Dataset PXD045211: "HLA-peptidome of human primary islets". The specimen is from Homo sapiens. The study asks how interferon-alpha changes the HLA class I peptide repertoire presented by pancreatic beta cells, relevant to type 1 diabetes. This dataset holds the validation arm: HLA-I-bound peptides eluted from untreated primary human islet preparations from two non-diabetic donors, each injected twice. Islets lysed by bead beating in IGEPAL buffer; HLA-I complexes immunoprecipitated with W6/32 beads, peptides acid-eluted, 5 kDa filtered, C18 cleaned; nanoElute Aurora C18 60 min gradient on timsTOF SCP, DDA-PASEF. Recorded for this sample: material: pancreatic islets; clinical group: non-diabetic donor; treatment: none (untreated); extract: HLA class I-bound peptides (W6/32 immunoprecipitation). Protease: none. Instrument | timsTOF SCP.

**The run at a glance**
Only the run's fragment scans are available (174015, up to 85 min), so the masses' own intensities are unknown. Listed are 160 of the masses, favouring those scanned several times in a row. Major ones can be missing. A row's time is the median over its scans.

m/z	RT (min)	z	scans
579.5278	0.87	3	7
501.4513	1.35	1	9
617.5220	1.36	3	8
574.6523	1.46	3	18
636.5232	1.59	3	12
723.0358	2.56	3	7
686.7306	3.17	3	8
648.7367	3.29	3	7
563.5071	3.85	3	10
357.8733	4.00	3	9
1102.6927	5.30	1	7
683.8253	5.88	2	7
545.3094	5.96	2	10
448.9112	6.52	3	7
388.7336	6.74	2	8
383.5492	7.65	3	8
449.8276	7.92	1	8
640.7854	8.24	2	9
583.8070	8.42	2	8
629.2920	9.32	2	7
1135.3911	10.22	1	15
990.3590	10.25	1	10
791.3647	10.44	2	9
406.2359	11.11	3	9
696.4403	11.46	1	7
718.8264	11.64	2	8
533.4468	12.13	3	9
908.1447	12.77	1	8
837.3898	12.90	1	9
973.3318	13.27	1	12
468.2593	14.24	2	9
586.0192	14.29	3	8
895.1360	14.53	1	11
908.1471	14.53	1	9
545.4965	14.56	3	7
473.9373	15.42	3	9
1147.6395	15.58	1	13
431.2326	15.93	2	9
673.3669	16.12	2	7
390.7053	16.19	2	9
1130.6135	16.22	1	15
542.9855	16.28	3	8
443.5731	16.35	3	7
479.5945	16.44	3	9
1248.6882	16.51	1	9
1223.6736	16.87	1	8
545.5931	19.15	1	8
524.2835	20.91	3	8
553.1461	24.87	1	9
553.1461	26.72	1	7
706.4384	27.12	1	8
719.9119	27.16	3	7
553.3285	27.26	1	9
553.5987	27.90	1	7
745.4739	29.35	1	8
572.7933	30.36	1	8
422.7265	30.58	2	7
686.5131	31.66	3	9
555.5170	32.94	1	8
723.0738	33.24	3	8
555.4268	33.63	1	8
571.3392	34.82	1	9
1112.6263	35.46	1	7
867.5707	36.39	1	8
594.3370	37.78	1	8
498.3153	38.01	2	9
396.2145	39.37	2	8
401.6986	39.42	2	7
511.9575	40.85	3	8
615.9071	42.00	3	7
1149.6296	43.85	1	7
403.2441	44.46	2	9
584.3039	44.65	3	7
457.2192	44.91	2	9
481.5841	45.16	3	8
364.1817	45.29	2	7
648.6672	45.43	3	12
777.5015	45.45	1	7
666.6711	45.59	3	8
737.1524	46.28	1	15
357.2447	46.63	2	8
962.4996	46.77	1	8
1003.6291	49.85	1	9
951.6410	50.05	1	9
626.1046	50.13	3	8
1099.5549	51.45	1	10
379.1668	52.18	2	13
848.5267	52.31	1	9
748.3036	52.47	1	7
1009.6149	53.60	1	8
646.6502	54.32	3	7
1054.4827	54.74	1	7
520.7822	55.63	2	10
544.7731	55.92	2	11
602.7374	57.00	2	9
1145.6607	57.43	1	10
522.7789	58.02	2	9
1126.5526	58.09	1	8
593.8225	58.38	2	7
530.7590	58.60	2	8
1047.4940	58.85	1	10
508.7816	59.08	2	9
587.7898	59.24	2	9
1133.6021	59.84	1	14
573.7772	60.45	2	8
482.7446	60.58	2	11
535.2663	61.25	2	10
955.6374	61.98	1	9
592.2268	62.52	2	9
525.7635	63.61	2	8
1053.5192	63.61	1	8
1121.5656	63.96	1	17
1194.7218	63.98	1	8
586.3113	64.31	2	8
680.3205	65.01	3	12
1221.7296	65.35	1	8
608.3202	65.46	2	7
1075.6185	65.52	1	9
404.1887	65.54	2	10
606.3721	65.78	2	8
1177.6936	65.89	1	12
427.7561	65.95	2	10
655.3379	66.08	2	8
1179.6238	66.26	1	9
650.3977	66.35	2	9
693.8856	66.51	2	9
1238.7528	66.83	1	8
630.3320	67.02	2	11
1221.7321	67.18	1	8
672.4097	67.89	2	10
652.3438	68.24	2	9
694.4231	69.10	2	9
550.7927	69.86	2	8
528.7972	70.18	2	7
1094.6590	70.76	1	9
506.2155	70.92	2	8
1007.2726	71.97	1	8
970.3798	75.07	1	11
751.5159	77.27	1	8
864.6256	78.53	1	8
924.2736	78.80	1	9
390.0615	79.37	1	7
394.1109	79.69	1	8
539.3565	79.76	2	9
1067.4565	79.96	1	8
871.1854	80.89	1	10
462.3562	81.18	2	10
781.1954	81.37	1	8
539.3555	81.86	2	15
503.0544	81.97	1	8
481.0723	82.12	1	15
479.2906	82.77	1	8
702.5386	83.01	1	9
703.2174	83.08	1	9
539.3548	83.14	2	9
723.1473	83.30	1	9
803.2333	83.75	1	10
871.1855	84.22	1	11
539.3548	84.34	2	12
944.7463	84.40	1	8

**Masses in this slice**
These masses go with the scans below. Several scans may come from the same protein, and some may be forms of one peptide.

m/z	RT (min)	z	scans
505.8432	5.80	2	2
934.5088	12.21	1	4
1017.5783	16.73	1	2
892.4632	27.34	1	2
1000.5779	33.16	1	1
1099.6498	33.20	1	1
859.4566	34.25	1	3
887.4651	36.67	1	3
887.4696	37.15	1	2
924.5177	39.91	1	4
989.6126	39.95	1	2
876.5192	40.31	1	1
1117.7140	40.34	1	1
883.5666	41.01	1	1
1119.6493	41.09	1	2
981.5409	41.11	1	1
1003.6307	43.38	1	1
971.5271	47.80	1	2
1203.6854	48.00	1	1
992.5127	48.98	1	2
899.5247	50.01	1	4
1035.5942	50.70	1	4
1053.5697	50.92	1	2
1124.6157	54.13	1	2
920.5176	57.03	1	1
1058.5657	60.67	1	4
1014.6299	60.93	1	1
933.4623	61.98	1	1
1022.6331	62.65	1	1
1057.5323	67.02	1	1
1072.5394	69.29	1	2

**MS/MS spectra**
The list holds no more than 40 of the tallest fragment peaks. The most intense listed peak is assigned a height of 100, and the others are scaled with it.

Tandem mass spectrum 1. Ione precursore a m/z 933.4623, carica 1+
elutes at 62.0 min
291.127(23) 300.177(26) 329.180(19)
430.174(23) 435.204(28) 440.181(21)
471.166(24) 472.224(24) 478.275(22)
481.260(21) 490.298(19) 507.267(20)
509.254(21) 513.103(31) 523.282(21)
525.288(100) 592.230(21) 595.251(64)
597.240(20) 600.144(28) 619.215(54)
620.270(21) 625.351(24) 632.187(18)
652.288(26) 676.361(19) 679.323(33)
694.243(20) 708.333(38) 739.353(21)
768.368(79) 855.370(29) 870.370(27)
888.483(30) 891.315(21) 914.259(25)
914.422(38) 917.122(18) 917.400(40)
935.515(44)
Rank 1: GPALWGDAF
Estimated probability: 0.98
Marked peaks: WGDA internal = 430.174, LWGD internal = 472.224, b5-H2O = 507.267, b5 = 525.288, y5 = 595.251, b7-H2O = 679.323, y6 = 708.333, b8 = 768.368

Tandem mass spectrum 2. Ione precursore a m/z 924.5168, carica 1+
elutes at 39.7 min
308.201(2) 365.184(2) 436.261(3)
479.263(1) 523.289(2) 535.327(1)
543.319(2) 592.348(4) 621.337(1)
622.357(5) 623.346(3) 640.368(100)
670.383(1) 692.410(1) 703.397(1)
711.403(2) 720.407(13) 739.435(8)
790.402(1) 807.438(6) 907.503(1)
Rank 1: GQVPPLQSV
Estimated probability: 0.99
Marked peaks: PPL internal = 308.201, b4-NH3 = 365.184, PPLQ internal = 436.261, b5 = 479.263, PPLQS internal = 523.289, y5 = 543.319, b6 = 592.348, y6-H2O = 622.357, y6-NH3 = 623.346, y6 = 640.368, a7 = 692.410, b7 = 720.407, y7 = 739.435, b8 = 807.438

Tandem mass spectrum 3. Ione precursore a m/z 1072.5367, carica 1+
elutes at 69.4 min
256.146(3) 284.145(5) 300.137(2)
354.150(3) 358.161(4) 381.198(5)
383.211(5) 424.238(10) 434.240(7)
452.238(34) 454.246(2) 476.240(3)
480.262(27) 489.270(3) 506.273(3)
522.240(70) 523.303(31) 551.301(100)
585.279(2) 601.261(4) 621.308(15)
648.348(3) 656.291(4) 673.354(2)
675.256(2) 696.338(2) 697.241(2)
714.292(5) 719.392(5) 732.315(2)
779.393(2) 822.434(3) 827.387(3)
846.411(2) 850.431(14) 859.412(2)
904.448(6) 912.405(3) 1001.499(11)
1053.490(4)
Rank 1: APPWVPAMGF
Estimated probability: 0.99
Marked peaks: PW-CO internal = 256.146, PW internal = 284.145, PAM internal = 300.137, y3 = 354.150, PPW internal = 381.198, PWV internal = 383.211, a4 = 424.238, b4 = 452.238, WVPA internal = 454.246, PPWV internal = 480.262, y5 = 522.240, a5 = 523.303, b5 = 551.301, y6 = 621.308, b6 = 648.348, b7 = 719.392, a8 = 822.434, b8 = 850.431, y8 = 904.448, y9 = 1001.499

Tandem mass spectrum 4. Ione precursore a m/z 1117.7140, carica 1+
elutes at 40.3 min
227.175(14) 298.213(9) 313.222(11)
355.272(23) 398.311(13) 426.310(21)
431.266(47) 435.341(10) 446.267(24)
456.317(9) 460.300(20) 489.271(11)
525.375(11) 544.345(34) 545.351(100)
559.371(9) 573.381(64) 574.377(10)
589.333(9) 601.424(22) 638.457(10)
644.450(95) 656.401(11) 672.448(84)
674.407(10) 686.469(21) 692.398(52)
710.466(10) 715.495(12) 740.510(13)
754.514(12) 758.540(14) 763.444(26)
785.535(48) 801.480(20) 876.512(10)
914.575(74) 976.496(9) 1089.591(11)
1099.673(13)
Rank 1: KIIAFVLEGK
Estimated probability: 0.99
Marked peaks: II internal = 227.175, IIA internal = 298.213, b3 = 355.272, a4 = 398.311, b4 = 426.310, IAFV internal = 431.266, y4 = 446.267, FVLE internal = 489.271, b5 = 573.381, b5 iso1 = 574.377, a6 = 644.450, b6 = 672.448, y6 = 692.398, y7 = 763.444, b7 = 785.535, y8 = 876.512, b8 = 914.575, parent-H2O = 1099.673

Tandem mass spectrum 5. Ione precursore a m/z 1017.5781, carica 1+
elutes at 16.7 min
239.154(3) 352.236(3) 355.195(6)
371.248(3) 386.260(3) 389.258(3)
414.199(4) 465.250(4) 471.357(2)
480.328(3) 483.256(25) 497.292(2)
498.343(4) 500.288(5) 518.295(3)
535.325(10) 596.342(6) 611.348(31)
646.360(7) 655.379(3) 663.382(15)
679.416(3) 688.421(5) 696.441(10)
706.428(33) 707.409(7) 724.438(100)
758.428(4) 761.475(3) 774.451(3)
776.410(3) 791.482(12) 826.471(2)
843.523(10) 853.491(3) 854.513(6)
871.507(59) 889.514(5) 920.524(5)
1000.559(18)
Rank 1: PEKQKLFQ
Estimated probability: 0.99
Marked peaks: b3 = 355.195, KLF internal = 389.258, b4-H2O = 465.250, b4 = 483.256, KQKL internal = 498.343, y4-NH3 = 518.295, y4 = 535.325, b5 = 611.348, y5-NH3 = 646.360, y5 = 663.382, a6 = 696.441, b6-H2O = 706.428, b6-NH3 = 707.409, b6 = 724.438, y6-NH3 = 774.451, y6 = 791.482, b7-H2O = 853.491, b7 = 871.507, y7 = 920.524, parent-NH3 = 1000.559

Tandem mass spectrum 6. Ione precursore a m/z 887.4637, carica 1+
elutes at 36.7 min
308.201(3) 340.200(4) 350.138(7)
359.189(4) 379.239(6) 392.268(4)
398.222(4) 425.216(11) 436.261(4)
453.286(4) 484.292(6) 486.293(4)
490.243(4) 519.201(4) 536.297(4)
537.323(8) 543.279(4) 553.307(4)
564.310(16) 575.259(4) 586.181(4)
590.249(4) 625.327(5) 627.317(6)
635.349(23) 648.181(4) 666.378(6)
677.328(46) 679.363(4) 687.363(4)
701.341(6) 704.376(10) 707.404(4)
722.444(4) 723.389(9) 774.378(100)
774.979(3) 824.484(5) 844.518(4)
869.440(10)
Rank 1: LPPAGQASF
Estimated probability: 0.99
Marked peaks: b3 = 308.201, b4 = 379.239, PAGQA internal = 425.216, b5 = 436.261, b6 = 564.310, b7 = 635.349, y7 = 677.328, b8-H2O = 704.376, y8 = 774.378, parent-H2O = 869.440

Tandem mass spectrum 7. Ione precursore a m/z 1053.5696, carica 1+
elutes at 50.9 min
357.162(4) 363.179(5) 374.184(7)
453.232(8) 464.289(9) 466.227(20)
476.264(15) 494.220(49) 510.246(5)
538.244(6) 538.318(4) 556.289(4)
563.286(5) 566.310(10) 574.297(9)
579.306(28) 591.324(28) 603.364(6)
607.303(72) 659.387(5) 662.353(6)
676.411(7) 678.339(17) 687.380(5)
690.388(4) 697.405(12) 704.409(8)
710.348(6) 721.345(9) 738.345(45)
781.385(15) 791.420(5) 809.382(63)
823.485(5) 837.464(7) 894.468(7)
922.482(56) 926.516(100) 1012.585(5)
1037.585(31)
Rank 1: MPQHIMAIL
Estimated probability: 0.99
Marked peaks: b3 = 357.162, PQH internal = 363.179, HIMA internal = 453.232, a4 = 466.227, PQHI internal = 476.264, b4 = 494.220, QHIM internal = 510.246, a5 = 579.306, b5 = 607.303, PQHIMA internal = 678.339, y6 = 697.405, a6 = 710.348, b6 = 738.345, a7 = 781.385, b7 = 809.382

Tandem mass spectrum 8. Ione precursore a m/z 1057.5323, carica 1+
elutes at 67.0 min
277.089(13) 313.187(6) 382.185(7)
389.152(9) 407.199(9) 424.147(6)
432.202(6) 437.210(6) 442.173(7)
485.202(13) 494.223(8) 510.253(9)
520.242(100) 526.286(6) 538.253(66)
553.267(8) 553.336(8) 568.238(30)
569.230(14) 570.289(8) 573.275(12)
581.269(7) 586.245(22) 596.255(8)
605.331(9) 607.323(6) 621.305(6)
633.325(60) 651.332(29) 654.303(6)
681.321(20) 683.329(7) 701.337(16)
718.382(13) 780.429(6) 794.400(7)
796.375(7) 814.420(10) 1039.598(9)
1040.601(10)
Rank 1: (pyro)-QLDPTLLQM(ox)
Estimated probability: 0.99
Marked peaks: y3 = 407.199, b4 = 437.210, a5 = 510.253, b5-H2O = 520.242, b5 = 538.253, PTLLQ internal = 553.336, b6-H2O = 633.325, b6 = 651.332, y6-NH3 = 701.337, y6 = 718.382

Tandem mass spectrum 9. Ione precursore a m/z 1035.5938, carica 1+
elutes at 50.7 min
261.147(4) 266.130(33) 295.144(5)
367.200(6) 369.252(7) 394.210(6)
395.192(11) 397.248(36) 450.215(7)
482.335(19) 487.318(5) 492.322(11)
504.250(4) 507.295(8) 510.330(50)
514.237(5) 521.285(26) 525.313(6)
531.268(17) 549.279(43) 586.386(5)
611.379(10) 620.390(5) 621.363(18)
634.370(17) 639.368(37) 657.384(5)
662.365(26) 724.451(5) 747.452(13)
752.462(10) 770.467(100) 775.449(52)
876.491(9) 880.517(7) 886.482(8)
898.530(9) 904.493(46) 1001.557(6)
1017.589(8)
Rank 1: HQPSVLLEL
Estimated probability: 0.99
Marked peaks: y2 = 261.147, b2 = 266.130, PSVL internal = 397.248, b4 = 450.215, y4 = 487.318, PSVLL internal = 510.330, a5 = 521.285, b5-H2O = 531.268, b5 = 549.279, y5 = 586.386, a6 = 634.370, PSVLLE internal = 639.368, b6 = 662.365, a7 = 747.452, y7-H2O = 752.462, y7 = 770.467, b7 = 775.449, a8 = 876.491, y8-H2O = 880.517, b8-H2O = 886.482, y8 = 898.530, b8 = 904.493, parent-H2O = 1017.589

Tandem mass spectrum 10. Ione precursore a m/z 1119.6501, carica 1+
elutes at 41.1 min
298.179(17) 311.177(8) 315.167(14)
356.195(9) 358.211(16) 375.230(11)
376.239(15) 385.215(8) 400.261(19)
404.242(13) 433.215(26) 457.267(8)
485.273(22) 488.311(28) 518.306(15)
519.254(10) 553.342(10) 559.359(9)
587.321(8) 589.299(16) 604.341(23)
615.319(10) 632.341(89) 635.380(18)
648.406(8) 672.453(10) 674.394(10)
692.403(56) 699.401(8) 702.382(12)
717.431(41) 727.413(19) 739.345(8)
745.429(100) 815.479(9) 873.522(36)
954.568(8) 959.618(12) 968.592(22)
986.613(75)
Rank 1: AKDIGFIKLD
Estimated probability: 0.99
Marked peaks: b3 = 315.167, y3 = 375.230, DIGF internal = 433.215, b5 = 485.273, y4 = 488.311, a6 = 604.341, b6-NH3 = 615.319, b6 = 632.341, y5 = 635.380, y6-H2O = 674.394, y6 = 692.403, a7 = 717.431, b7-H2O = 727.413, b7 = 745.429, b8 = 873.522, b9-H2O = 968.592, b9 = 986.613

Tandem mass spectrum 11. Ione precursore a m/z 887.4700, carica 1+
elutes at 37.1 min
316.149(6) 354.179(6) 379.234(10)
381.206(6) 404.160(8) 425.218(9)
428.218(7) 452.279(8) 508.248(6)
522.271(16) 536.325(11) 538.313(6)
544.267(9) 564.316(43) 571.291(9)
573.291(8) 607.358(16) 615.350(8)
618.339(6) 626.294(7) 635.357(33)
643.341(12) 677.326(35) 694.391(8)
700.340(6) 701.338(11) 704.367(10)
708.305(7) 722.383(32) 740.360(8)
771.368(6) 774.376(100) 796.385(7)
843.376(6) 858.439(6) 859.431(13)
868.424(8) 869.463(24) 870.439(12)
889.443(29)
Same precursor as scan 6 and at about the same time. The peaks in common include scan 6's b4, b6, b7, y7 and y8.
Rank 1: LPPAGQASF
Estimated probability: 0.99
Marked peaks: PAGQ internal = 354.179, b4 = 379.234, PAGQA internal = 425.218, PPAGQA internal = 522.271, a6 = 536.325, b6 = 564.316, a7 = 607.358, b7 = 635.357, y7 = 677.326, a8 = 694.391, b8-H2O = 704.367, b8 = 722.383, y8 = 774.376, parent-H2O = 869.463, parent-NH3 = 870.439

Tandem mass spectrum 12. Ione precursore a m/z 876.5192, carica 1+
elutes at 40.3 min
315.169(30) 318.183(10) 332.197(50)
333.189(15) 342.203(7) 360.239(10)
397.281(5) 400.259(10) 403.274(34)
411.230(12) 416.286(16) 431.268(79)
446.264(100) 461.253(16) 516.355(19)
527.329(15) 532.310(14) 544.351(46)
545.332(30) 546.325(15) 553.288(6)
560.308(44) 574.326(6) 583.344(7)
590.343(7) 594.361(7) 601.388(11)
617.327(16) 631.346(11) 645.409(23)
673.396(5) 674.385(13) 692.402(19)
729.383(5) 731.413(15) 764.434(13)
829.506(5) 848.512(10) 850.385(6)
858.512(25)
Relative to scan 4, this peptide measures about 241.19 Da lighter. Recurring here: that scan's y4 and y6. Shifted by that mass: scan 4's b7 to 544.351 (b5 here), b8 to 673.396 (b6 here).
Rank 1: IAFVLEGK
Estimated probability: 0.99
Marked peaks: y3-H2O = 315.169, AFV internal = 318.183, b3 = 332.197, VLE internal = 342.203, a4 = 403.274, b4 = 431.268, y4 = 446.264, a5 = 516.355, b5 = 544.351, y5 = 545.332, a6 = 645.409, b6 = 673.396, y6-H2O = 674.385, y6 = 692.402, parent-H2O = 858.512

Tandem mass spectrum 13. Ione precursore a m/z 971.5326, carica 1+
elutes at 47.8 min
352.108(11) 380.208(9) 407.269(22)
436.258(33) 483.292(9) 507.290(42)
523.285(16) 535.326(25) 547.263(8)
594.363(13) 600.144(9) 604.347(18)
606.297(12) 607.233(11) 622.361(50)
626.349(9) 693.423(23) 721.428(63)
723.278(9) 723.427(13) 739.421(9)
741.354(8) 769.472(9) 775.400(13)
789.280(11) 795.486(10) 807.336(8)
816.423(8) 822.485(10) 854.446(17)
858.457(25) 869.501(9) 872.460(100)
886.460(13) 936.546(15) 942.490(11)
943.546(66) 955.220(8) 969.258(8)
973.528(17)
Rank 1: VPPLQSVTM
Estimated probability: 0.99
Marked peaks: b4 = 407.269, PPLQ internal = 436.258, PPLQS internal = 523.285, b5 = 535.326, y5-H2O = 547.263, a6 = 594.363, b6-H2O = 604.347, b6 = 622.361, PLQSVT internal = 626.349, b7 = 721.428, y7 = 775.400, b8 = 822.485, y8-H2O = 854.446, y8 = 872.460

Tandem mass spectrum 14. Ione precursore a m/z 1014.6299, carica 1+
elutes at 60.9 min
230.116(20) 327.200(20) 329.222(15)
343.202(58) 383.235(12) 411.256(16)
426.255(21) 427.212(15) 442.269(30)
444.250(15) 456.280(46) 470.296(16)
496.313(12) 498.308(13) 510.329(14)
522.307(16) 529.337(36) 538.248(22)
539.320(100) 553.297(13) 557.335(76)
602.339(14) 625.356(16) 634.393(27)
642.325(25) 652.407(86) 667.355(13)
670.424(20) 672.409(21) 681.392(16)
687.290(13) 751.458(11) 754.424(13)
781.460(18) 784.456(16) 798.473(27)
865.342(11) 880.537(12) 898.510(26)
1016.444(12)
Rank 1: TQIITLQVV
Estimated probability: 0.99
Marked peaks: b2 = 230.116, b3 = 343.202, TLQV internal = 442.269, b4 = 456.280, a5 = 529.337, b5-H2O = 539.320, b5 = 557.335, b6-H2O = 652.407, b6 = 670.424, b7-NH3 = 781.460, b7 = 798.473, b8-NH3 = 880.537

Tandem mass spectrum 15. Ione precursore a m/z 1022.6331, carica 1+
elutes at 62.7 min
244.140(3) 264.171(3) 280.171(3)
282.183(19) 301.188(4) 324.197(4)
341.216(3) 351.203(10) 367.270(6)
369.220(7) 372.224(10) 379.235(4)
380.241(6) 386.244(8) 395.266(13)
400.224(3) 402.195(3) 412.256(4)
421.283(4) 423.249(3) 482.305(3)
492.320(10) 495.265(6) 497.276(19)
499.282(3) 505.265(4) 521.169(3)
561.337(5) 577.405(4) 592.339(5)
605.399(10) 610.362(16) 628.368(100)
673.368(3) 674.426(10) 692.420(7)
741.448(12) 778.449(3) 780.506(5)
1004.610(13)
Rank 1: APIIPISAQL
Estimated probability: 0.99
Marked peaks: b3 = 282.183, a4 = 367.270, PISA internal = 369.220, b4 = 395.266, y4-H2O = 400.224, PIIP internal = 421.283, b5 = 492.320, PISAQ internal = 497.276, a6 = 577.405, b6 = 605.399, y6-H2O = 610.362, y6 = 628.368, b7-H2O = 674.426, b7 = 692.420, y7 = 741.448, parent-H2O = 1004.610

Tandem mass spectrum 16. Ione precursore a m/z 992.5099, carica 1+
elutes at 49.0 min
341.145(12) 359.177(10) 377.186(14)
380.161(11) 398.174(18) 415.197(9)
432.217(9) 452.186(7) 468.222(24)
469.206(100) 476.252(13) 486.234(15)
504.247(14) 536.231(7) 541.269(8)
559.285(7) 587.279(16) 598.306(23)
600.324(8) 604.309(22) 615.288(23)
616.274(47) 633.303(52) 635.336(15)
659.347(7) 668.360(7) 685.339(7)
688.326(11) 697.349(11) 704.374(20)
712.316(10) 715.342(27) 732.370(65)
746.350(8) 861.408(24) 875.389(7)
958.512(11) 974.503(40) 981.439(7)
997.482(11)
Rank 1: QQTGAFVEI
Estimated probability: 0.99
Marked peaks: TGAF internal = 377.186, b4-NH3 = 398.174, b4 = 415.197, b5-H2O = 468.222, b5-NH3 = 469.206, b5 = 486.234, b6-H2O = 615.288, b6-NH3 = 616.274, b6 = 633.303, y6 = 635.336, a7 = 704.374, b7-NH3 = 715.342, b7 = 732.370, b8 = 861.408, parent-H2O = 974.503

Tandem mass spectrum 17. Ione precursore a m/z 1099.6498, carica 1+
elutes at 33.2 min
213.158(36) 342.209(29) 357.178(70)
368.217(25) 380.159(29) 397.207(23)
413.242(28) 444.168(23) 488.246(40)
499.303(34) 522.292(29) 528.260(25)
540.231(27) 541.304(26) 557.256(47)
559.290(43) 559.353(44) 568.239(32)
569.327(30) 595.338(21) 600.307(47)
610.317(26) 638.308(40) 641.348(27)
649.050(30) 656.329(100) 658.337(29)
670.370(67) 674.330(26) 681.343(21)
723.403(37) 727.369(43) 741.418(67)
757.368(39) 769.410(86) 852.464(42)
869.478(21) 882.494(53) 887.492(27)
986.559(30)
Rank 1: VLEAQDLIAK
Estimated probability: 0.99
Marked peaks: b2 = 213.158, b3 = 342.209, QDL internal = 357.178, b4 = 413.242, EAQD internal = 444.168, b5 = 541.304, y5 = 559.353, b6-H2O = 638.308, b6 = 656.329, y6-NH3 = 670.370, y7-NH3 = 741.418, b7 = 769.410, y8-H2O = 869.478, b8 = 882.494, y8 = 887.492

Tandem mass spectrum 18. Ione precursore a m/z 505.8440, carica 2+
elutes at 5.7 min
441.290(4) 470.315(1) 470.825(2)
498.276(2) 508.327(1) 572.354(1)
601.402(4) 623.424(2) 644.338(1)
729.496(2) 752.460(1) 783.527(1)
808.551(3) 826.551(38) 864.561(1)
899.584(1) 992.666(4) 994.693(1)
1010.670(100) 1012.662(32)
Rank 1: ALPKKGVLGK
Estimated probability: 0.99
Marked peaks: y9++ = 470.315, y6 = 601.402, PKKGVL internal = 623.424, y7 = 729.496, y8 = 826.551, b9 = 864.561, parent = 1010.670

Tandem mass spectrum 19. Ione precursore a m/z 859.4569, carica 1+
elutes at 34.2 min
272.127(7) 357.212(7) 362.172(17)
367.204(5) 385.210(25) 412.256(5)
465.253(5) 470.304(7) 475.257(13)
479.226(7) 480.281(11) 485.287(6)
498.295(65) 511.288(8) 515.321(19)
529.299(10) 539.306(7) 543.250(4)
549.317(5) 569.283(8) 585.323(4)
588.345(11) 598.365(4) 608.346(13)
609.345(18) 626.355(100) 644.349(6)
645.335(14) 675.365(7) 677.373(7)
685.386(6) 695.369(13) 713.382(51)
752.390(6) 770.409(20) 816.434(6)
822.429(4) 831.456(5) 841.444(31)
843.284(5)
Rank 1: SPSLLQSGA
Estimated probability: 0.99
Marked peaks: b3 = 272.127, a4 = 357.212, y4 = 362.172, b4-H2O = 367.204, b4 = 385.210, a5 = 470.304, y5 = 475.257, b5-H2O = 480.281, b5 = 498.295, y6 = 588.345, a6 = 598.365, b6-H2O = 608.346, b6-NH3 = 609.345, b6 = 626.355, y7 = 675.365, a7 = 685.386, b7-H2O = 695.369, b7 = 713.382, b8-H2O = 752.390, b8 = 770.409, parent-H2O = 841.444

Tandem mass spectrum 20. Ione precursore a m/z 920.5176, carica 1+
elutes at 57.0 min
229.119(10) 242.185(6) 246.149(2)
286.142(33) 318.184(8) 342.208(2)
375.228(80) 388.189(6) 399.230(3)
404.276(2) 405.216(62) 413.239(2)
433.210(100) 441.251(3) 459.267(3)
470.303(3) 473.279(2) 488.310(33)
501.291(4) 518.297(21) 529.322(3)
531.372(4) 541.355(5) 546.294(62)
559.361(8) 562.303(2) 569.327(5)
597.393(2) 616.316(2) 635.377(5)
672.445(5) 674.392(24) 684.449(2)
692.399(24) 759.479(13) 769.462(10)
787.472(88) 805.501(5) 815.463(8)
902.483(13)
Against scan 10, this peptide measures about 199.13 Da lighter. Recurring here: that scan's y3, y4, y5 and y6. Shifted by that mass: that scan's b5 to 286.142 (b3 here), b6 to 433.210 (b4 here), b7 to 546.294 (b5 here), b8 to 674.392 (b6 here), b9 to 787.472 (b7 here).
Rank 1: DIGFIKLD
Estimated probability: 0.99
Marked peaks: b2 = 229.119, IK internal = 242.185, b3 = 286.142, IGF internal = 318.184, y3 = 375.228, a4 = 405.216, b4 = 433.210, y4-H2O = 470.303, y4 = 488.310, a5 = 518.297, b5 = 546.294, y5 = 635.377, b6 = 674.392, y6 = 692.399, a7 = 759.479, b7-H2O = 769.462, b7 = 787.472, y7 = 805.501

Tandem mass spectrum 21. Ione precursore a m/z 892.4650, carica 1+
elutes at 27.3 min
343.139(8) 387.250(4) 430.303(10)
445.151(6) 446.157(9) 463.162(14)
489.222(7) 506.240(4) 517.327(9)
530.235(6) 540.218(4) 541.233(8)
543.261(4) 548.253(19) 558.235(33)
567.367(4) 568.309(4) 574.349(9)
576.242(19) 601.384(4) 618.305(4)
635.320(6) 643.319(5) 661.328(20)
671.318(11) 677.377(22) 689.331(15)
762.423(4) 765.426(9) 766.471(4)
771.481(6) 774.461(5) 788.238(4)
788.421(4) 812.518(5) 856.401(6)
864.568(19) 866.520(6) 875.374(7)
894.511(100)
Rank 1: SQCGSLIGK
Estimated probability: 0.99
Marked peaks: y4 = 430.303, b5-H2O = 445.151, b5 = 463.162, y5 = 517.327, a6 = 548.253, b6-H2O = 558.235, y6 = 574.349, b6 = 576.242, a7 = 661.328, b7-H2O = 671.318, y7 = 677.377, b7 = 689.331, y8-NH3 = 788.421

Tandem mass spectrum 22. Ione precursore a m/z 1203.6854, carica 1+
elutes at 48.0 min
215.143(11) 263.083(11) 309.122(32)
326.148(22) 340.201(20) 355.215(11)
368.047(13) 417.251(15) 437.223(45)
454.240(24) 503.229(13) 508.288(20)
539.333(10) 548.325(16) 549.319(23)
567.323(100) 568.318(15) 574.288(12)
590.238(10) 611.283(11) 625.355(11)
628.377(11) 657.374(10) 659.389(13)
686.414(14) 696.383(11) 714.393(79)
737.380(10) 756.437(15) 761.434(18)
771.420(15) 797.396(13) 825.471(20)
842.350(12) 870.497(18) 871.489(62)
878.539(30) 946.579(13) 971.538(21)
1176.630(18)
Rank 1: NPNKIFGVTTL
Estimated probability: 0.99
Marked peaks: y2-H2O = 215.143, b3 = 326.148, PNK internal = 340.201, IFGV internal = 417.251, b4 = 454.240, a5 = 539.333, b5-H2O = 549.319, b5 = 567.323, b5 iso1 = 568.318, PNKIFG internal = 657.374, b6-H2O = 696.383, b6 = 714.393, b7 = 771.420, b8 = 870.497, y8 = 878.539, b9 = 971.538

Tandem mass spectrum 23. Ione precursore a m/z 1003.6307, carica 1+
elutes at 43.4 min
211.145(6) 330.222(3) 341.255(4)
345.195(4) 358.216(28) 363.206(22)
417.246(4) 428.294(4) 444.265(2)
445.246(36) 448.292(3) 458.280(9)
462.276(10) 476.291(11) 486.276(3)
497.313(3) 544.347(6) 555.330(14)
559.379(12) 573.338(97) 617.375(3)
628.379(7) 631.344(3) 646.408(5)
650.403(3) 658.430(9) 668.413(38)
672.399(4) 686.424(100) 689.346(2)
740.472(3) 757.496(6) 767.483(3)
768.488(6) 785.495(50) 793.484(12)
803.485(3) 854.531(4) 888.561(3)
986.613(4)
Rank 1: PIFSKIVSL
Estimated probability: 0.99
Marked peaks: b2 = 211.145, a3 = 330.222, KIV internal = 341.255, FSK-H2O internal = 345.195, b3 = 358.216, FSK internal = 363.206, a4 = 417.246, SKIV internal = 428.294, b4 = 445.246, IFSK internal = 476.291, b5-H2O = 555.330, y5 = 559.379, b5 = 573.338, y6 = 646.408, a6 = 658.430, b6-H2O = 668.413, b6 = 686.424, a7 = 757.496, b7-H2O = 767.483, b7 = 785.495, y7 = 793.484, y8-H2O = 888.561

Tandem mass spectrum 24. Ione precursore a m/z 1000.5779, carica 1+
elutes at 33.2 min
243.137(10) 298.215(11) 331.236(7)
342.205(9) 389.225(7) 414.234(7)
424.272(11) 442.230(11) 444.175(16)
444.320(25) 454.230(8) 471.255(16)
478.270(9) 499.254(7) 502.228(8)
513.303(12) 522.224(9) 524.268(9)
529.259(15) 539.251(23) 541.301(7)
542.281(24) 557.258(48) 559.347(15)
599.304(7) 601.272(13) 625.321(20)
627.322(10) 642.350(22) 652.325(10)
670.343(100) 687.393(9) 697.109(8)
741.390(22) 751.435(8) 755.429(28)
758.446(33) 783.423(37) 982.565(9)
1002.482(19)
Against scan 17, the neutral mass is about 99.07 Da lighter. Shared peaks include that scan's y5. Moved by the same mass: that scan's b3 to 243.137 (b2 here), b5 to 442.230 (b4 here), b6 to 557.258 (b5 here), b7 to 670.343 (b6 here), b8 to 783.423 (b7 here).
Rank 1: LEAQDLIAK
Estimated probability: 0.99
Marked peaks: b2 = 243.137, LIA internal = 298.215, y3 = 331.236, DLI internal = 342.205, a4 = 414.234, b4 = 442.230, EAQD internal = 444.175, y4 = 444.320, a5 = 529.259, b5-H2O = 539.251, b5 = 557.258, y5 = 559.347, a6 = 642.350, b6-H2O = 652.325, b6 = 670.343, a7 = 755.429, y7 = 758.446, b7 = 783.423, parent-H2O = 982.565

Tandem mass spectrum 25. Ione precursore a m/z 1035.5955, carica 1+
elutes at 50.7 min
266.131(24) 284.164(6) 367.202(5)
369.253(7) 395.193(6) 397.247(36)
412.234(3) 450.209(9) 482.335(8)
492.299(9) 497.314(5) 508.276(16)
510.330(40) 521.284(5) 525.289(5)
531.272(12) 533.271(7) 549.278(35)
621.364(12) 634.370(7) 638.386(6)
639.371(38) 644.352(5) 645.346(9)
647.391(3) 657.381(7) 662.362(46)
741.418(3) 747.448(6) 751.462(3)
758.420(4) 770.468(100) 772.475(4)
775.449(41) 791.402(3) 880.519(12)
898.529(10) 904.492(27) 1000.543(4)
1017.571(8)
The same precursor as scan 9 and at about the same time. Shared peaks include that scan's b2, b4, b5, b6, b7, b8, y7 and y8.
Rank 1: HQPSVLLEL
Estimated probability: 0.99
Marked peaks: b2 = 266.131, PSV internal = 284.164, PSVL internal = 397.247, b4 = 450.209, PSVLL internal = 510.330, a5 = 521.284, b5-H2O = 531.272, b5 = 549.278, a6 = 634.370, PSVLLE internal = 639.371, b6-H2O = 644.352, b6-NH3 = 645.346, b6 = 662.362, a7 = 747.448, b7-NH3 = 758.420, y7 = 770.468, b7 = 775.449, y8-H2O = 880.519, y8 = 898.529, b8 = 904.492, parent-H2O = 1017.571

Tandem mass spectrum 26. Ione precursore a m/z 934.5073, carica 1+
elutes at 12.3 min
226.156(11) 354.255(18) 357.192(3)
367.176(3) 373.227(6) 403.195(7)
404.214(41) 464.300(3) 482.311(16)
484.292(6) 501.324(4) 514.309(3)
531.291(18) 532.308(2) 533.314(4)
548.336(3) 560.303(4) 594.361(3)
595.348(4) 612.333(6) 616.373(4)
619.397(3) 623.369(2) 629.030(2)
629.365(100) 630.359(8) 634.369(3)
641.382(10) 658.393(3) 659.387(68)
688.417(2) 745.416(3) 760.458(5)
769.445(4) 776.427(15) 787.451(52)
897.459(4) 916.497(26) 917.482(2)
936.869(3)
Rank 1: ASFPKKQE
Estimated probability: 0.99
Marked peaks: PK internal = 226.156, PKK internal = 354.255, FPK internal = 373.227, b4 = 403.195, y3 = 404.214, PKKQ internal = 482.311, FPKK internal = 501.324, b5 = 531.291, y4 = 532.308, y5-NH3 = 612.333, y5 = 629.365, y5 iso1 = 630.359, b6-H2O = 641.382, b6 = 659.387, b7-H2O = 769.445, y6 = 776.427, b7 = 787.451, parent-H2O = 916.497, parent-NH3 = 917.482

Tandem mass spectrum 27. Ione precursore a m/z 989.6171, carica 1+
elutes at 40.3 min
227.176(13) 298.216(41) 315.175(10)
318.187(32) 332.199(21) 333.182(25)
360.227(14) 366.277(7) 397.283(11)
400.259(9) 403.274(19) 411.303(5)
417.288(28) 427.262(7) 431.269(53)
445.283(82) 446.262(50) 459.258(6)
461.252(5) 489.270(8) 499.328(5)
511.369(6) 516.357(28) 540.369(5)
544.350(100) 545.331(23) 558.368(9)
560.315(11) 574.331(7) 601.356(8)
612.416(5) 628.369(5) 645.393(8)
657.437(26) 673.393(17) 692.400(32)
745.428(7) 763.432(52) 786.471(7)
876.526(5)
Against scan 12, this peptide measures about 113.10 Da heavier. Shared peaks include scan 12's y4, y5 and y6. Moved by the same mass: scan 12's b3 to 445.283 (b4 here), b5 to 657.437 (b6 here).
Rank 1: IIAFVLEGK
Estimated probability: 0.99
Marked peaks: b2 = 227.176, b3 = 298.216, AFV internal = 318.187, IAF internal = 332.199, y3 = 333.182, FVL internal = 360.227, a4 = 417.288, IAFV internal = 431.269, b4 = 445.283, y4 = 446.262, FVLE internal = 489.270, a5 = 516.357, b5 = 544.350, y5 = 545.331, b6 = 657.437, y6 = 692.400, y7-H2O = 745.428, y7 = 763.432, b7 = 786.471, y8 = 876.526

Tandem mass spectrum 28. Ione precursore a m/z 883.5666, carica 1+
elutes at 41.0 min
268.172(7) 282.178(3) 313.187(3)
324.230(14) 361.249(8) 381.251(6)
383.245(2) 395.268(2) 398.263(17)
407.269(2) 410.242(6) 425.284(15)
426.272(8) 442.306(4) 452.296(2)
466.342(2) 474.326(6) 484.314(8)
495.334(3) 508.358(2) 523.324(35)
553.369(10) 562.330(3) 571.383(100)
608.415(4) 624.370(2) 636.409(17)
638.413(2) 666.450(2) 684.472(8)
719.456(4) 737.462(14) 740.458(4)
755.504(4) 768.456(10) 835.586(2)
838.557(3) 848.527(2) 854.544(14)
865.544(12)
Rank 1: GAALPLLTK
Estimated probability: 0.99
Marked peaks: ALP internal = 282.178, b4 = 313.187, LPL internal = 324.230, y3 = 361.249, ALPL internal = 395.268, b5 = 410.242, y4 = 474.326, a6 = 495.334, b6 = 523.324, y5-H2O = 553.369, y5 = 571.383, a7 = 608.415, b7 = 636.409, y6-H2O = 666.450, y6 = 684.472, b8-H2O = 719.456, b8 = 737.462, y7 = 755.504, parent-H2O = 865.544

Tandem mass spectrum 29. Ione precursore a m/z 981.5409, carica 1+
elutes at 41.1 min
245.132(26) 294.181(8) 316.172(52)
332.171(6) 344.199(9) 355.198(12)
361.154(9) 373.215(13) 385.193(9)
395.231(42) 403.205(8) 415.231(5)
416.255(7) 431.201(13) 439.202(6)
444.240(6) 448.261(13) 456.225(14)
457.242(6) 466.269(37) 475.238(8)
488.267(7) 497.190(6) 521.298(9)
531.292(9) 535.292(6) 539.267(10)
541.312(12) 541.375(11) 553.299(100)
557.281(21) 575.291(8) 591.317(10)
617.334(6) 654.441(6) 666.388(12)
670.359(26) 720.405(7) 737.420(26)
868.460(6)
Rank 1: LMAISATFK
Estimated probability: 0.99
Marked peaks: b2 = 245.132, y2 = 294.181, b3 = 316.172, ISAT internal = 373.215, y3 = 395.231, MAIS internal = 403.205, y4-H2O = 448.261, y4 = 466.269, y5-H2O = 535.292, y5 = 553.299, y6 = 666.388, b7-H2O = 670.359, y7-NH3 = 720.405, y7 = 737.420, y8 = 868.460

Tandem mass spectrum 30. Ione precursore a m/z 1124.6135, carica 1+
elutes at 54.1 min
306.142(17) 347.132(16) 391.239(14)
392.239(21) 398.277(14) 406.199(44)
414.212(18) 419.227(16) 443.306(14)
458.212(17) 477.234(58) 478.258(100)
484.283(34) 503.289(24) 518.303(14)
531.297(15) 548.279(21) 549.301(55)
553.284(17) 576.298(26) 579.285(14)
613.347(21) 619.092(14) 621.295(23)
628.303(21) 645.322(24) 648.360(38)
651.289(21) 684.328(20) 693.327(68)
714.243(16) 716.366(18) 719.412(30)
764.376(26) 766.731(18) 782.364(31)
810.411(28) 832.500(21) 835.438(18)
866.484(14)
Rank 1: YELAVASFPK
Estimated probability: 0.99
Marked peaks: ASF internal = 306.142, y3 = 391.239, b3 = 406.199, b4 = 477.234, y4 = 478.258, y5-H2O = 531.297, y5 = 549.301, b5 = 576.298, y6 = 648.360, b7-H2O = 716.366, y7 = 719.412, y8 = 832.500

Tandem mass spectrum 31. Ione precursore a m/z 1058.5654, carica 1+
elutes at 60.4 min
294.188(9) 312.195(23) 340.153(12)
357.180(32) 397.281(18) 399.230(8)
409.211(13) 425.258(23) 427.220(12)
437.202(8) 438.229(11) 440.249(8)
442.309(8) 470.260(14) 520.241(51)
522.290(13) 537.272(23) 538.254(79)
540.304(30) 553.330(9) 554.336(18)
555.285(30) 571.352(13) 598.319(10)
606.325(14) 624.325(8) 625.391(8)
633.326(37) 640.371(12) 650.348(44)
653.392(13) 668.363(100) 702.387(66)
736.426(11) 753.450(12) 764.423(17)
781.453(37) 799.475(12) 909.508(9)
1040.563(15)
Rank 1: QLDPTLLQM
Estimated probability: 0.99
Marked peaks: PTL-H2O internal = 294.188, PTL internal = 312.195, b3 = 357.180, LDPT internal = 427.220, b4-NH3 = 437.202, b5-H2O = 537.272, b5-NH3 = 538.254, PTLLQ internal = 553.330, b5 = 555.285, a6 = 640.371, b6-H2O = 650.348, b6 = 668.363, y6 = 702.387, a7 = 753.450, b7-NH3 = 764.423, b7 = 781.453, b8 = 909.508, parent-H2O = 1040.563

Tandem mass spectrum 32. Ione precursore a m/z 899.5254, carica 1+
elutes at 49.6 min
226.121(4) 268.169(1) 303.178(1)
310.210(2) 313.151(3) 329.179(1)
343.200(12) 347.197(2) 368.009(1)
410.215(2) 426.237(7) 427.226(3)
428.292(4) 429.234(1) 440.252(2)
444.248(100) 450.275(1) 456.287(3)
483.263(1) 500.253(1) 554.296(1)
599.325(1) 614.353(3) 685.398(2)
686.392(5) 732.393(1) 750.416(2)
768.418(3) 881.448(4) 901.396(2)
Rank 1: TIAGIPQSI
Estimated probability: 0.99
Marked peaks: PQ internal = 226.121, GIP internal = 268.169, PQS internal = 313.151, y3-H2O = 329.179, b4 = 343.200, y3 = 347.197, y4-H2O = 426.237, y4-NH3 = 427.226, a5 = 428.292, y4 = 444.248, b5 = 456.287, y6 = 614.353, y7 = 685.398, b8-H2O = 750.416, b8 = 768.418

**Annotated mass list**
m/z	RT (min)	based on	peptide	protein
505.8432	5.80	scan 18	ALPKKGVLGK	MYBBP1A
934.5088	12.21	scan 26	ASFPKKQE	COX7A2
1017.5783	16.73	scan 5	PEKQKLFQ	COX7A2 (or a close relative)
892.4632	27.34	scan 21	SQCGSLIGK	PCBP2 (or a close relative)
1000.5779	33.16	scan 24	LEAQDLIAK	ESYT1
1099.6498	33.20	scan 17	VLEAQDLIAK	ESYT1
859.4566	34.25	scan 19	SPSLLQSGA	MYBBP1A
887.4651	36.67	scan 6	LPPAGQASF	AGFG2
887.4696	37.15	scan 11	LPPAGQASF	AGFG2
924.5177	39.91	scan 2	GQVPPLQSV	AGFG2
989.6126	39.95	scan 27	IIAFVLEGK	TGOLN2
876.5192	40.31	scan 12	IAFVLEGK	TGOLN2
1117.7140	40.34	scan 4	KIIAFVLEGK	TGOLN2
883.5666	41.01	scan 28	GAALPLLTK	MYBBP1A
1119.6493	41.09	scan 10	AKDIGFIKLD	RPS29
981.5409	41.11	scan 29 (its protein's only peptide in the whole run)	LMAISATFK	EMC4 (rests on one peptide)
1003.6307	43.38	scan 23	PIFSKIVSL	EIF2S3
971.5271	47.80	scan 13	VPPLQSVTM	AGFG2
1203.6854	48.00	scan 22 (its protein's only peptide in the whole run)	NPNKIFGVTTL	MDH2 (rests on one peptide)
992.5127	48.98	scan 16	QQTGAFVEI	KHSRP
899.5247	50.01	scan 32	TIAGIPQSI	PCBP2
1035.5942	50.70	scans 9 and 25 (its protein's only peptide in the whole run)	HQPSVLLEL	COMT (rests on one peptide)
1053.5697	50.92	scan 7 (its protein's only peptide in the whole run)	MPQHIMAIL	SPTSSA (rests on one peptide)
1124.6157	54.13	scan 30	YELAVASFPK	COX7A2
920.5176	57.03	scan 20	DIGFIKLD	RPS29
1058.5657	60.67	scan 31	QLDPTLLQM	CTCF
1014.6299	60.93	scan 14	TQIITLQVV	CTCF
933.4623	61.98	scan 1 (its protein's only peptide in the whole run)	GPALWGDAF	NIPSNAP3A (or a close relative) (rests on one peptide)
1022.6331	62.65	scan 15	APIIPISAQL	EIF2S3 (or a close relative)
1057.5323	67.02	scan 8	(pyro)-QLDPTLLQM(ox)	CTCF
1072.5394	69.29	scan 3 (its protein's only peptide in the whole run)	APPWVPAMGF	TSPO (rests on one peptide)

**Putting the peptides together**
- Scans 2, 6, 11 and 13: 3 peptides of Arf-GAP domain and FG repeat-containing protein 2 (AGFG2, O95081). These scans cover residues 277-285 and 339-349 of its 481 residues.
- Scans 4, 12 and 27: 3 peptides of Trans-Golgi network integral membrane protein 2 (TGOLN2, O43493). These scans cover residues 408-417 of its 437 residues.
- Scans 5, 26 and 30: 3 peptides of Cytochrome c oxidase subunit 7A2, mitochondrial (COX7A2, P14406). These scans cover residues 29-36 and 71-83 of its 83 residues. 1 of the peptides could also come from a close relative.
- Scans 8, 14 and 31: 2 peptides of Transcriptional repressor CTCF (CTCF, P49711). These scans cover residues 65-73 and 93-101 of its 727 residues.
- Scans 10 and 20: 2 peptides of Small ribosomal subunit protein uS14 (RPS29, P62273). These scans cover residues 47-56 of its 56 residues.
- Scans 15 and 23: 2 peptides of Eukaryotic translation initiation factor 2 subunit 3 (EIF2S3, P41091). These scans cover residues 219-228 and 313-321 of its 472 residues. 1 of the peptides could also come from a close relative.
- Scans 17 and 24: 2 peptides of Extended synaptotagmin-1 (ESYT1, Q9BSJ8). These scans cover residues 653-662 of its 1104 residues.
- Scans 18, 19 and 28: 3 peptides of Myb-binding protein 1A (MYBBP1A, Q9BQG0). These scans cover residues 310-318, 1280-1289 and 1308-1316 of its 1328 residues.
- Scans 21 and 32: 2 peptides of Poly(rC)-binding protein 2 (PCBP2, Q15366). These scans cover residues 107-115 and 147-155 of its 365 residues. 1 of the peptides could also come from a close relative.